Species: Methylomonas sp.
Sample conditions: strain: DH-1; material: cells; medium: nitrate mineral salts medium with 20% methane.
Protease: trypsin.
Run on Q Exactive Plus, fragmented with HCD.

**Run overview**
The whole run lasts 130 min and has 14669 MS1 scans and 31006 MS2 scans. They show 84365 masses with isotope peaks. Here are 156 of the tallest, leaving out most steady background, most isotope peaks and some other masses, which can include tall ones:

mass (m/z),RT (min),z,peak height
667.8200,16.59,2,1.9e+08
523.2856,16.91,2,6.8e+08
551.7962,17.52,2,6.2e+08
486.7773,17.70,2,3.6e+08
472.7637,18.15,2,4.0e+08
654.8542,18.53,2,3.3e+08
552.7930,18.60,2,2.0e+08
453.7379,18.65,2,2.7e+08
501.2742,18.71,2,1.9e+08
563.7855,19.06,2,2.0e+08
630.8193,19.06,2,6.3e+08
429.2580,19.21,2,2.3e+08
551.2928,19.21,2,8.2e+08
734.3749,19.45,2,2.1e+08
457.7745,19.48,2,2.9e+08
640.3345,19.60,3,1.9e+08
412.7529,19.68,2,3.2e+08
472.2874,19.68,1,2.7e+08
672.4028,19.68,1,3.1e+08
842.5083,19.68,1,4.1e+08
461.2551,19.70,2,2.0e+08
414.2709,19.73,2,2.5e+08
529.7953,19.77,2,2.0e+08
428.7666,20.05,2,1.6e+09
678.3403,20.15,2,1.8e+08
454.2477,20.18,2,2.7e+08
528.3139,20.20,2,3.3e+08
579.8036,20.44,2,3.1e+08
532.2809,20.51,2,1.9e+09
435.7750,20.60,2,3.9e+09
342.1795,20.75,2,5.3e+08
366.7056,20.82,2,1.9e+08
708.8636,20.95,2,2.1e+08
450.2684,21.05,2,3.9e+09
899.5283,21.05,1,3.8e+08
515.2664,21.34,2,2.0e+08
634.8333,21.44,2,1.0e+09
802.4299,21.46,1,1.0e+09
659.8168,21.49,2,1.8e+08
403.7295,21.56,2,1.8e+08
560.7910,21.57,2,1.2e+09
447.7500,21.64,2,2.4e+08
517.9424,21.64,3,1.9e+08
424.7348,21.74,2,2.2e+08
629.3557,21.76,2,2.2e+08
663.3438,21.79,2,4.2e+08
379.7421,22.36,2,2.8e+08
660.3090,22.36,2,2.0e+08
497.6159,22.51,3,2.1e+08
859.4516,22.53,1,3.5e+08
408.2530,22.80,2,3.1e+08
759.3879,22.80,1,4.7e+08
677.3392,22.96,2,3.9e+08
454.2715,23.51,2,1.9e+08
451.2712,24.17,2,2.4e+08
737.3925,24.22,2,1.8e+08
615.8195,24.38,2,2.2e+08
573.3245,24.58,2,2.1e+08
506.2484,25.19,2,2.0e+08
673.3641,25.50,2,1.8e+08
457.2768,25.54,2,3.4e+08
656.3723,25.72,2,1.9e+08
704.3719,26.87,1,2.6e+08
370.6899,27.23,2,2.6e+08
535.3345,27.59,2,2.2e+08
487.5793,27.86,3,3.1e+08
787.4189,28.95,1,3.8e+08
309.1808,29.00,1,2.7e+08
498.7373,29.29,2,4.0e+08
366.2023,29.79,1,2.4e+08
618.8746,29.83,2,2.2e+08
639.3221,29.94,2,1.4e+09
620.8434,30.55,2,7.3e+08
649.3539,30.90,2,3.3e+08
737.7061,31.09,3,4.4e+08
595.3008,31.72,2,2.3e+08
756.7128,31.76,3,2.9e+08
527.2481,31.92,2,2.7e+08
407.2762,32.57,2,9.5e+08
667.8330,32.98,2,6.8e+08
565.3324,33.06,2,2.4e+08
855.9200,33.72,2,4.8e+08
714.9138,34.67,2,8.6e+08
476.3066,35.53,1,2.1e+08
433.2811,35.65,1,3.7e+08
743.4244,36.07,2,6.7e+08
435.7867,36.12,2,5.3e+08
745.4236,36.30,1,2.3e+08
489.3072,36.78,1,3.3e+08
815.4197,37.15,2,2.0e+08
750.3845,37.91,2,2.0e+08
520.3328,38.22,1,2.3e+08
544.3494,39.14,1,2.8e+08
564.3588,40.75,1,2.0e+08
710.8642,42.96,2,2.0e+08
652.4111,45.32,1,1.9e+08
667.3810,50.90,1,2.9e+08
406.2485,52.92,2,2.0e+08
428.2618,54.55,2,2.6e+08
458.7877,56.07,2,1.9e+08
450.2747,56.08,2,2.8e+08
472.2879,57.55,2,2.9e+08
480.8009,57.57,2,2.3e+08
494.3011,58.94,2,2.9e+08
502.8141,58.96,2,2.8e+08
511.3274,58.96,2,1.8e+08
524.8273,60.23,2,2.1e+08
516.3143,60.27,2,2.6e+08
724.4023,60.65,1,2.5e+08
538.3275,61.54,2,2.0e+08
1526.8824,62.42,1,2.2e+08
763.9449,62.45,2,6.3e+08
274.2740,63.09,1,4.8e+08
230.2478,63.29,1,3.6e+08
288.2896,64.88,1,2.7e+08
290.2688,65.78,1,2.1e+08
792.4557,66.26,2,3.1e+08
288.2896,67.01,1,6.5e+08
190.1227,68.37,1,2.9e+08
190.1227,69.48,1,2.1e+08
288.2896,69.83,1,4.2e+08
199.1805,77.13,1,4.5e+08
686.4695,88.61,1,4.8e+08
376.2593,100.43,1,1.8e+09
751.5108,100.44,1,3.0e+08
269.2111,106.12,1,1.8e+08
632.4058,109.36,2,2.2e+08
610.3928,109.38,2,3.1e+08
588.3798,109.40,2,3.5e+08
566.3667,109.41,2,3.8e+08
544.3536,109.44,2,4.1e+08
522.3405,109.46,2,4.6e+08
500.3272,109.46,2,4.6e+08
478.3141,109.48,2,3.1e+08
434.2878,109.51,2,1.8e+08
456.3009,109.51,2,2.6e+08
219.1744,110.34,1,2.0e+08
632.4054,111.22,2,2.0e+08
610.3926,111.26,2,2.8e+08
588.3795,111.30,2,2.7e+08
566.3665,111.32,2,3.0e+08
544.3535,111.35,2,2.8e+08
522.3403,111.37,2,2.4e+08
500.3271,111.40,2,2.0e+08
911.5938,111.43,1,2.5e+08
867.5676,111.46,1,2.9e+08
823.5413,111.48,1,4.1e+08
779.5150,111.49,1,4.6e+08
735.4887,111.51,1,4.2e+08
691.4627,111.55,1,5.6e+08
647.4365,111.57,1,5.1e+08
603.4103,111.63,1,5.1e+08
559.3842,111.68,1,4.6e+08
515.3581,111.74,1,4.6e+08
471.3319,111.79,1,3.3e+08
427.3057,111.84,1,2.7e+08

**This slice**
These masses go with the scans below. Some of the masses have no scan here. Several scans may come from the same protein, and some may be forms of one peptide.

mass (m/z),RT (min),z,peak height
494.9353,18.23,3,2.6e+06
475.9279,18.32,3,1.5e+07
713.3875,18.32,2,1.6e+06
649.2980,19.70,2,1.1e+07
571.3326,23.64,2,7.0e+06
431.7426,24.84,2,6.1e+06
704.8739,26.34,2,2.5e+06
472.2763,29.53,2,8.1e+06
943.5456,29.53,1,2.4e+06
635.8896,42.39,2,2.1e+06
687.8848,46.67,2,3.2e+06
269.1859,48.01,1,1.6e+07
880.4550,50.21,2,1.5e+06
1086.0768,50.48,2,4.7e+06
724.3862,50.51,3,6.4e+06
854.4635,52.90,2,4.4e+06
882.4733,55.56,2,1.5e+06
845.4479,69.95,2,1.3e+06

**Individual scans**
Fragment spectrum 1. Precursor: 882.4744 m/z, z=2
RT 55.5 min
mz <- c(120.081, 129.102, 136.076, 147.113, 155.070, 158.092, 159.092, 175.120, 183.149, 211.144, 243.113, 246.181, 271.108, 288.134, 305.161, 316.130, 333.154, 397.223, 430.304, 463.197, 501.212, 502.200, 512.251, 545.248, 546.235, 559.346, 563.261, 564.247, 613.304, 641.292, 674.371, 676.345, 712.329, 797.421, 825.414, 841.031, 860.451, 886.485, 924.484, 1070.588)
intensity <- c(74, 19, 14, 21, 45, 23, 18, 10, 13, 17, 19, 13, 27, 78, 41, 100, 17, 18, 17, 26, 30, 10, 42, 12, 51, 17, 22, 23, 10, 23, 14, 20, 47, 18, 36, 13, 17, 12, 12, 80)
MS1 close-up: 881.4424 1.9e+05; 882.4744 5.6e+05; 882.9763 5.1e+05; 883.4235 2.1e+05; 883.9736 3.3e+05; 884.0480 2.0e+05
Leading candidate: (cam)-QFFTIPLWDEALVK - 45%
Source protein: ATP-dependent zinc metalloprotease FtsH (ftsH, A0A177N3Q3, Methylomonas koyamae), if the peptide is right
Assigned peaks: {"316.130": "b2-NH3", "1070.588": "y9", "120.081": "Imm-F", "712.329": "int PLWDEA", "512.251": "int PLWD", "305.161": "a2", "463.197": "b3-NH3", "641.292": "int PLWDE", "564.247": "b4-NH3", "158.092": "a1", "563.261": "b4-H2O", "147.113": "y1", "676.345": "b5-H2O", "129.102": "y1-H2O", "397.223": "int PLW", "159.092": "Imm-W", "860.451": "y7", "333.154": "b2", "430.304": "y4", "211.144": "int IP", "559.346": "y5", "674.371": "y6", "246.181": "y2", "183.149": "int IP-CO", "886.485": "b7-H2O"}

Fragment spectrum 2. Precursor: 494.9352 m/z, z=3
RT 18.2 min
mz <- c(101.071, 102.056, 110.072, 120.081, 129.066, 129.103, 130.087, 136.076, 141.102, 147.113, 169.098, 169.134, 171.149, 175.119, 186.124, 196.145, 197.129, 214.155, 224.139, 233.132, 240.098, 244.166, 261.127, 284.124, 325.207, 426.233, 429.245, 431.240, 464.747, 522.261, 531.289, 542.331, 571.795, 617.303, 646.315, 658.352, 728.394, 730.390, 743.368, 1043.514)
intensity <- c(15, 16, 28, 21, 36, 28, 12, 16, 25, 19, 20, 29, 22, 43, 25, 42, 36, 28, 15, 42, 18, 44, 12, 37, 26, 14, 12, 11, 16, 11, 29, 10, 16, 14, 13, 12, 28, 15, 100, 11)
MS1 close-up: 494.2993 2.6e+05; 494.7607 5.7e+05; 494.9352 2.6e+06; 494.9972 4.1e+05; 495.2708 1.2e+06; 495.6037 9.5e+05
Leading candidate: QIVVDK(cam)PDQLDR - 80% / QIVVD(cam)KPDQLDR - 5%
Source protein: ATP-dependent zinc metalloprotease FtsH (ftsH, A0A177N3Q3, Methylomonas koyamae)
Assigned peaks (first sequence): {"743.368": "y6", "175.119": "y1", "531.289": "y4", "214.155": "a2", "464.747": "y7 2+", "571.795": "y9 2+", "224.139": "b2-H2O", "101.071": "a1", "646.315": "y5", "1043.514": "y8", "522.261": "y8 2+"}

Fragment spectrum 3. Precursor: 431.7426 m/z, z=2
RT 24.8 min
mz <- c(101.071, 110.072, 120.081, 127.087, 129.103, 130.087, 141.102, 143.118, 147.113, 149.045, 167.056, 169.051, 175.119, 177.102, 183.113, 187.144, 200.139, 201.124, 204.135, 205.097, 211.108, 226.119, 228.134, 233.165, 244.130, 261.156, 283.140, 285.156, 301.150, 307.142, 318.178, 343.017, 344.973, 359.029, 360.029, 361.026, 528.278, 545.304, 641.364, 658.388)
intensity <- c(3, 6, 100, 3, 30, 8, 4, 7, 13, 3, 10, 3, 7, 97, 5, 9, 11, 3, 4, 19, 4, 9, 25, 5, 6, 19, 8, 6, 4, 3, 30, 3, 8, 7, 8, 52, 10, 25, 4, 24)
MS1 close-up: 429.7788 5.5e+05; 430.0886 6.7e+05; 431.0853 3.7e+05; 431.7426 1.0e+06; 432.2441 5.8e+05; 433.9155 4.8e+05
Leading candidate: GFLNLGNK - 85%
Source protein: ATP-dependent zinc metalloprotease FtsH (ftsH, A0A177N3Q3, Methylomonas koyamae)
Assigned peaks: {"120.081": "Imm-F", "177.102": "a2", "129.103": "y1-H2O", "318.178": "b3", "228.134": "int LN", "545.304": "b5", "658.388": "y6", "205.097": "b2", "261.156": "y2", "147.113": "y1", "200.139": "int LN-CO", "528.278": "b5-NH3", "130.087": "y1-NH3", "285.156": "int NLG", "244.130": "y2-NH3", "641.364": "y6-NH3", "301.150": "y3-NH3"}

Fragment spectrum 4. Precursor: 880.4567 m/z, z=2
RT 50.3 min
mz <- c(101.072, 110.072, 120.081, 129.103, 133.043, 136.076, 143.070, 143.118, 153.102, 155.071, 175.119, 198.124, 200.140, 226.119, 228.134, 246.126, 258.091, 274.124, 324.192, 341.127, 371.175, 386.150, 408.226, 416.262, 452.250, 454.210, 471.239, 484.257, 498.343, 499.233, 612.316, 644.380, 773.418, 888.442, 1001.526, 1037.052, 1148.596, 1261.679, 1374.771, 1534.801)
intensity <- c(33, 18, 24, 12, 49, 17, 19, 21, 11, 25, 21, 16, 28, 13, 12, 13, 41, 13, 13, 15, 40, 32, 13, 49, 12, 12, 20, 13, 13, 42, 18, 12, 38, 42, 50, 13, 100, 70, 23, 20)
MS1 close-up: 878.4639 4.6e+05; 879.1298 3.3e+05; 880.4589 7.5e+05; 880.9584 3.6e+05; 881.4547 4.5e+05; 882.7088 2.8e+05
Leading candidate: (cam)-APC(cam)IIFIDELDAIGR - 60%
Source protein: ATP-dependent zinc metalloprotease FtsH (ftsH, A0A177N3Q3, Methylomonas koyamae), if the peptide is right
Assigned peaks: {"1148.596": "y10", "1261.679": "y11", "1001.526": "y9", "133.043": "Imm-C(cam)", "416.262": "y4", "888.442": "y8", "499.233": "b4", "258.091": "int PC(cam)", "371.175": "int PC(cam)I", "773.418": "y7", "101.072": "a1", "386.150": "b3", "120.081": "Imm-F", "1374.771": "y12", "175.119": "y1", "471.239": "a4", "1534.801": "y13", "612.316": "b5", "198.124": "a2", "226.119": "b2", "246.126": "int C(cam)I-CO", "484.257": "int PC(cam)II", "274.124": "int C(cam)I", "644.380": "y6"}

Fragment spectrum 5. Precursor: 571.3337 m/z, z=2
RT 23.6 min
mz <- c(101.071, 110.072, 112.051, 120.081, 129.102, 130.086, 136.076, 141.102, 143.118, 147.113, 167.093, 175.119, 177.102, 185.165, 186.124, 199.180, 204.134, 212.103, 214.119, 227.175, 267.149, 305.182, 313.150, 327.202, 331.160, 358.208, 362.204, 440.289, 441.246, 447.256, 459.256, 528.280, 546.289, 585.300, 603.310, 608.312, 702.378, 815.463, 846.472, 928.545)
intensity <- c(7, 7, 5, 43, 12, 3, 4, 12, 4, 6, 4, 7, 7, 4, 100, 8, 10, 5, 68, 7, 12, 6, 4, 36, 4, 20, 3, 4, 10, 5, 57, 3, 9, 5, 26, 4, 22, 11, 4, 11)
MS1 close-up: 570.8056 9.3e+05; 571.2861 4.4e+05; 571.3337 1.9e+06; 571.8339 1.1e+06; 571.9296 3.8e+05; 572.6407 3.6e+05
Leading candidate: (cam)-GVLLVGSPGTGK - 75%
Source protein: ATP-dependent zinc metalloprotease FtsH (ftsH, A0A177N3Q3, Methylomonas koyamae), if the peptide is right
Assigned peaks: {"186.124": "a2", "214.119": "b2", "459.256": "y5", "327.202": "b3", "603.310": "y7", "702.378": "y8", "129.102": "y1-H2O", "815.463": "y9", "928.545": "y10", "204.134": "y2", "441.246": "y5-H2O", "546.289": "y6", "199.180": "int LL-CO", "227.175": "int LL", "305.182": "y3", "147.113": "y1", "585.300": "y7-H2O", "313.150": "int PGTG", "440.289": "b4", "362.204": "y4", "130.086": "y1-NH3", "528.280": "y6-H2O"}

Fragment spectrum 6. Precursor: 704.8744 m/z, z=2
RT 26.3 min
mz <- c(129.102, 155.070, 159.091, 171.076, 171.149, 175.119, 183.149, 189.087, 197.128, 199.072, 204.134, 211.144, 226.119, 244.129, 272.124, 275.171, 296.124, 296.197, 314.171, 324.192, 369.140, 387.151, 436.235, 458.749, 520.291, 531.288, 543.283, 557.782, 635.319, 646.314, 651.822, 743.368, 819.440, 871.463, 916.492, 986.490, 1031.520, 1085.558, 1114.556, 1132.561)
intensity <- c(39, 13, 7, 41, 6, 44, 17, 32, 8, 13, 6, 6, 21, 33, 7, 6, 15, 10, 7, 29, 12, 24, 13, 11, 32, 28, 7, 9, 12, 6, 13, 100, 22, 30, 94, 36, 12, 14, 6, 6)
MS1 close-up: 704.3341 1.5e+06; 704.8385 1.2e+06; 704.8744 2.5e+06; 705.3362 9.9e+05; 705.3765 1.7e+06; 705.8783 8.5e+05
Leading candidate: (pyro)-QIVVDKPDQLDR - 99%
Source protein: ATP-dependent zinc metalloprotease FtsH (ftsH, A0A177N3Q3, Methylomonas koyamae)
Assigned peaks: {"743.368": "y6", "175.119": "y1", "986.490": "y8", "871.463": "y7", "324.192": "b3", "531.288": "y4", "1085.558": "y9", "436.235": "y7 2+", "296.197": "a3", "197.128": "a2", "314.171": "int VVD", "543.283": "y9 2+", "646.314": "y5"}

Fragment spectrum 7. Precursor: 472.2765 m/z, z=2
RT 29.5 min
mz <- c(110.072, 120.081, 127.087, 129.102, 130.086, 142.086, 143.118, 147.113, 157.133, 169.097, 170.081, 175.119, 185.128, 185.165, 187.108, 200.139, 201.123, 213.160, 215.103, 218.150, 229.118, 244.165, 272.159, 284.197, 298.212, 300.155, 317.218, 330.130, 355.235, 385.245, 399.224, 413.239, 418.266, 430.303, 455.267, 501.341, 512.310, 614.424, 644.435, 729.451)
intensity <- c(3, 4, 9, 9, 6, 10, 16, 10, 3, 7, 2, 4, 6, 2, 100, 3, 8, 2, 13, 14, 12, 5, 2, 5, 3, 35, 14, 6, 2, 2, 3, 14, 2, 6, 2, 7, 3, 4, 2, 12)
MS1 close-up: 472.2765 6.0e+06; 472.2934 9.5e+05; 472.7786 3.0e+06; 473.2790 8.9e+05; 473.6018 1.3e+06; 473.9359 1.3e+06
Leading candidate: DVDLAIVAK - 99%
Source protein: ATP-dependent zinc metalloprotease FtsH (ftsH, A0A177N3Q3, Methylomonas koyamae)
Assigned peaks: {"187.108": "a2", "300.155": "int DLA", "317.218": "y3", "218.150": "y2", "413.239": "int DLAI", "215.103": "b2", "729.451": "y7", "229.118": "int DL", "147.113": "y1", "129.102": "y1-H2O", "201.123": "y2-NH3", "501.341": "y5", "330.130": "b3", "185.128": "int LA", "130.086": "y1-NH3", "430.303": "y4", "284.197": "int AIV", "614.424": "y6", "298.212": "int LAI", "399.224": "int VDLA", "157.133": "int LA-CO", "200.139": "y2-H2O", "185.165": "int IV-CO", "355.235": "int AIVA", "213.160": "int IV"}

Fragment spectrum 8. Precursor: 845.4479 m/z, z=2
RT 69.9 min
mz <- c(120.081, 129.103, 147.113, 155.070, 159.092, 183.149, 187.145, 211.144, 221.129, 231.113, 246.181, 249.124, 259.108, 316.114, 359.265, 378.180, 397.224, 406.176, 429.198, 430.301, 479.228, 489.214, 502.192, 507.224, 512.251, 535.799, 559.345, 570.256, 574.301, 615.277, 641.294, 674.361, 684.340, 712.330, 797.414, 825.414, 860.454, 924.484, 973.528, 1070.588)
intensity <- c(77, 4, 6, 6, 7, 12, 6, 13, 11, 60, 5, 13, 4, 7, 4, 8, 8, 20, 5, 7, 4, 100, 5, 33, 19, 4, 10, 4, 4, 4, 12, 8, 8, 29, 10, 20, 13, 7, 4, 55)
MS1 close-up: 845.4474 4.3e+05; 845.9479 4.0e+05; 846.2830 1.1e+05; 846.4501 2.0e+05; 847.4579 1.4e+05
Leading candidate: (pyro)-QFFTIPLWDEALVK - 99%
Source protein: ATP-dependent zinc metalloprotease FtsH (ftsH, A0A177N3Q3, Methylomonas koyamae)
Assigned peaks: {"489.214": "b4-H2O", "120.081": "Imm-F", "231.113": "a2", "1070.588": "y9", "507.224": "b4", "712.330": "int PLWDEA", "406.176": "b3", "512.251": "int PLWD", "249.124": "int FT", "211.144": "int IP", "860.454": "y7", "641.294": "int PLWDE", "183.149": "int IP-CO", "221.129": "int FT-CO", "559.345": "y5", "378.180": "a3", "397.224": "int PLW", "430.301": "y4", "159.092": "Imm-W", "316.114": "int DEA", "147.113": "y1", "429.198": "int DEAL", "246.181": "y2", "502.192": "int WDEA", "359.265": "y3", "535.799": "y9 2+", "973.528": "y8", "259.108": "b2", "129.103": "y1-H2O", "479.228": "a4"}

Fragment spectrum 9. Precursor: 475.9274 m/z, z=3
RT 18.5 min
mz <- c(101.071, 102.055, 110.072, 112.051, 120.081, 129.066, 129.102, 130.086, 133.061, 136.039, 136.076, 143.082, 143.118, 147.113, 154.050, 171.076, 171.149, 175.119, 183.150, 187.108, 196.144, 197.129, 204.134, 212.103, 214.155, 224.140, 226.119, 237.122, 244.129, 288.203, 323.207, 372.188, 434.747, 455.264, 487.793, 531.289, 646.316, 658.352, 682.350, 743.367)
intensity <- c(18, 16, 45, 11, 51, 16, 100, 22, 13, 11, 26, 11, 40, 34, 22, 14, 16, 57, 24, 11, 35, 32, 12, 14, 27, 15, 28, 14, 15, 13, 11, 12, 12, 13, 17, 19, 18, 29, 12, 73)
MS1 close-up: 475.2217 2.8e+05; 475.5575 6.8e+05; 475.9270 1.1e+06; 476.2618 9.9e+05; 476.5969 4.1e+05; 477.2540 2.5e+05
Relative to scan 6, this peptide measures about 17.03 Da heavier. Shared peaks include scan 6's y1, y4, y5 and y6.
Leading candidate: QIVVDKPDQLDR - 90%
Source protein: ATP-dependent zinc metalloprotease FtsH (ftsH, A0A177N3Q3, Methylomonas koyamae)
Assigned peaks: {"743.367": "y6", "175.119": "y1", "214.155": "a2", "531.289": "y4", "646.316": "y5", "101.071": "a1", "224.140": "b2-H2O", "372.188": "y6 2+", "323.207": "b3-H2O"}

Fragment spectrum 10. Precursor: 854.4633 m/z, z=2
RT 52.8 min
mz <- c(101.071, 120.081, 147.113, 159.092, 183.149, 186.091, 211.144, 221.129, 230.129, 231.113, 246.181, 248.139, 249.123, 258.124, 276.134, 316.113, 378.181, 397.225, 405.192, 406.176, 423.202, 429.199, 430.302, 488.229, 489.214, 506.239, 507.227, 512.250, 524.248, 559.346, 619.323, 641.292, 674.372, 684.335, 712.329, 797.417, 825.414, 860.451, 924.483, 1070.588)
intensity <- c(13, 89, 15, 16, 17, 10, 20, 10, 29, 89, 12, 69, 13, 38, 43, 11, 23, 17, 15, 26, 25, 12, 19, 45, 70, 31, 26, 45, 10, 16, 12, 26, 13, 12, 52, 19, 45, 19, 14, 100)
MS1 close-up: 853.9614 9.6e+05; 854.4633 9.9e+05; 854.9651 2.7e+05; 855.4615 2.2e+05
Leading candidate: QFFTIPLWDEALVK at M+1 - 99%
Source protein: ATP-dependent zinc metalloprotease FtsH (ftsH, A0A177N3Q3, Methylomonas koyamae)
Assigned peaks: {"1070.588": "y9", "120.081": "Imm-F", "231.113": "int FT-H2O", "248.139": "a2", "712.329": "int PLWDEA", "512.250": "int PLWD", "276.134": "b2", "258.124": "b2-H2O", "506.239": "b4-H2O", "641.292": "int PLWDE", "507.227": "b4-NH3", "406.176": "b3-NH3", "423.202": "b3", "211.144": "int IP", "860.451": "y7", "430.302": "y4", "183.149": "int IP-CO", "397.225": "int PLW", "559.346": "y5", "159.092": "Imm-W", "405.192": "b3-H2O", "147.113": "y1", "674.372": "y6", "101.071": "a1", "249.123": "int FT", "246.181": "y2", "619.323": "b5-H2O", "429.199": "int DEAL", "316.113": "int DEA", "221.129": "int FT-CO", "524.248": "b4"}

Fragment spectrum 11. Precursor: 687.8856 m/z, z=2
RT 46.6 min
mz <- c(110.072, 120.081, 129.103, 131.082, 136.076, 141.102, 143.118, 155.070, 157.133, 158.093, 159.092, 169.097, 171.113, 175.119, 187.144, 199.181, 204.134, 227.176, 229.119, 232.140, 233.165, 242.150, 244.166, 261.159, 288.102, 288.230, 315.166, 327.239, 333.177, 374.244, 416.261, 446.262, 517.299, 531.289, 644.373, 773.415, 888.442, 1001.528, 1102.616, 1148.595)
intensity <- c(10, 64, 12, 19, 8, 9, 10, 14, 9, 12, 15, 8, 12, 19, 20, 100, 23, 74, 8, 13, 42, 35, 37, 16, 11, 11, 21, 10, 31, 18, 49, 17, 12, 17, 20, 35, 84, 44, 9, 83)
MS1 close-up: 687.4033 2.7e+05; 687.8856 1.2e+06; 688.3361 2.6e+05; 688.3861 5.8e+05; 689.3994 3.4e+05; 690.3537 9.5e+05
Leading candidate: IIFIDELDAIGR - 99%
Source protein: ATP-dependent zinc metalloprotease FtsH (ftsH, A0A177N3Q3, Methylomonas koyamae)
Assigned peaks: {"199.181": "a2", "888.442": "y8", "1148.595": "y10", "227.176": "b2", "120.081": "Imm-F", "416.261": "y4", "1001.528": "y9", "233.165": "int IF-CO", "773.415": "y7", "242.150": "int AIG", "644.373": "y6", "175.119": "y1", "374.244": "b3", "531.289": "y5", "261.159": "int IF", "232.140": "y2", "171.113": "int IG", "158.093": "y1-NH3", "143.118": "int IG-CO", "229.119": "int ID"}

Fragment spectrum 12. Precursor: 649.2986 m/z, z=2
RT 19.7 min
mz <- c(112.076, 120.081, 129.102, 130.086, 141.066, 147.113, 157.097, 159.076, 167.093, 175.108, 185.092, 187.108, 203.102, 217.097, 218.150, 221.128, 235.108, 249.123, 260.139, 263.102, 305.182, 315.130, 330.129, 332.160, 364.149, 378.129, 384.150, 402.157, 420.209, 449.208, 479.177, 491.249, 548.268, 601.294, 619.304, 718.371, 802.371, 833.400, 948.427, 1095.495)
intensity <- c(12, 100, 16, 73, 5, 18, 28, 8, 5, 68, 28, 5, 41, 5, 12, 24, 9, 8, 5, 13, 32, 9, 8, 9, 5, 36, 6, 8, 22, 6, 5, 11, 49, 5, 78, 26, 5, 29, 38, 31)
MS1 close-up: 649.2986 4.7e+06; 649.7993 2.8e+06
Leading candidate: TTFDDVAGADSAK - 99%
Source protein: ATP-dependent zinc metalloprotease FtsH (ftsH, A0A177N3Q3, Methylomonas koyamae)
Assigned peaks: {"120.081": "Imm-F", "619.304": "y7", "130.086": "y1-NH3", "175.108": "a2", "548.268": "y6", "203.102": "b2", "948.427": "y10", "378.129": "int FDD", "305.182": "y3", "1095.495": "y11", "833.400": "y9", "185.092": "b2-H2O", "718.371": "y8", "221.128": "int TF-CO", "420.209": "y4", "147.113": "y1", "129.102": "y1-H2O", "263.102": "int FD", "218.150": "y2", "491.249": "y5", "315.130": "int AGAD", "332.160": "b3-H2O", "235.108": "int FD-CO", "330.129": "int DDV", "159.076": "int SA", "249.123": "int TF", "364.149": "int TFD", "141.066": "int SA-H2O", "601.294": "y7-H2O", "479.177": "int TFDD"}

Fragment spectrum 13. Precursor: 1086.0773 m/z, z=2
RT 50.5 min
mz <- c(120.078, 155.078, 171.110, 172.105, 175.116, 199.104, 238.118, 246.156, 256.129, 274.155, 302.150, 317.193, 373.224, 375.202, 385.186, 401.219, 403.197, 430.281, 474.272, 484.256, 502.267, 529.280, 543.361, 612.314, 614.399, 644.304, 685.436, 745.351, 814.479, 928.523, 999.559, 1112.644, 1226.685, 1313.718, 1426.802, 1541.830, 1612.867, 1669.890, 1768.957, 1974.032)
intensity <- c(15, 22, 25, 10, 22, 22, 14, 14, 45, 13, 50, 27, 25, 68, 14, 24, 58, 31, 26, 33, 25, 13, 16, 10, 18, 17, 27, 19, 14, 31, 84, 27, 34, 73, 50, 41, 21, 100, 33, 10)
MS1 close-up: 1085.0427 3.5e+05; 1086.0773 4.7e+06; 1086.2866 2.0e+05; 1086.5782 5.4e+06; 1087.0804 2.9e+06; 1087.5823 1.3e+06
Leading candidate: TPGFVGADLSNIANEAAILAAR - 99%
Source protein: ATP-dependent zinc metalloprotease FtsH (ftsH, A0A177N3Q3, Methylomonas koyamae)
Assigned peaks: {"1669.890": "y17", "999.559": "y10", "1313.718": "y13", "375.202": "a4", "403.197": "b4", "1426.802": "y14", "302.150": "int PGF", "256.129": "b3", "1541.830": "y15", "1226.685": "y12", "484.256": "b5-H2O", "1768.957": "y18", "928.523": "y9", "430.281": "y4", "317.193": "y3", "685.436": "y7", "1112.644": "y11", "474.272": "a5", "502.267": "b5", "401.219": "int PGFV", "1612.867": "y16", "745.351": "b8", "614.399": "y6", "543.361": "y5", "120.078": "Imm-F", "385.186": "b4-H2O", "246.156": "y2", "814.479": "y8", "238.118": "b3-H2O", "529.280": "int PGFVGA", "612.314": "b7-H2O"}

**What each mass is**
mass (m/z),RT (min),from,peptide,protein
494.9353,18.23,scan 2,QIVVDK(cam)PDQLDR (site uncertain),ftsH
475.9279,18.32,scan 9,QIVVDKPDQLDR,ftsH
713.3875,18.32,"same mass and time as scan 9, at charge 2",QIVVDKPDQLDR,ftsH
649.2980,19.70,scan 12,TTFDDVAGADSAK,ftsH
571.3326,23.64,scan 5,(cam)-GVLLVGSPGTGK (uncertain),"ftsH, if the peptide is right"
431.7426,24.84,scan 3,GFLNLGNK,ftsH
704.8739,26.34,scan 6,(pyro)-QIVVDKPDQLDR,ftsH
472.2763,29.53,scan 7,DVDLAIVAK,ftsH
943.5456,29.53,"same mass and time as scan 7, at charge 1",DVDLAIVAK,ftsH
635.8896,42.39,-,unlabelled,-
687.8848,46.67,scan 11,IIFIDELDAIGR,ftsH
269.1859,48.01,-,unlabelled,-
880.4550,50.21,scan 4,(cam)-APC(cam)IIFIDELDAIGR (uncertain),"ftsH, if the peptide is right"
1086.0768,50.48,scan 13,TPGFVGADLSNIANEAAILAAR,ftsH
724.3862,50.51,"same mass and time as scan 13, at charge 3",TPGFVGADLSNIANEAAILAAR,ftsH
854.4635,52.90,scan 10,QFFTIPLWDEALVK at M+1,ftsH
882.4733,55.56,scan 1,(cam)-QFFTIPLWDEALVK (only a guess),"ftsH, if the peptide is right"
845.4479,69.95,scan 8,(pyro)-QFFTIPLWDEALVK,ftsH

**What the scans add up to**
- Scans 2, 3, 6, 7, 8, 9, 10, 11, 12 and 13: 7 peptides of ATP-dependent zinc metalloprotease FtsH (ftsH, A0A177N3Q3, Methylomonas koyamae). These scans cover residues 92-105, 155-162, 172-184, 270-281, 340-351, 367-375 and 377-398 of its 619 residues. Scans 1, 4 and 5 may belong here too.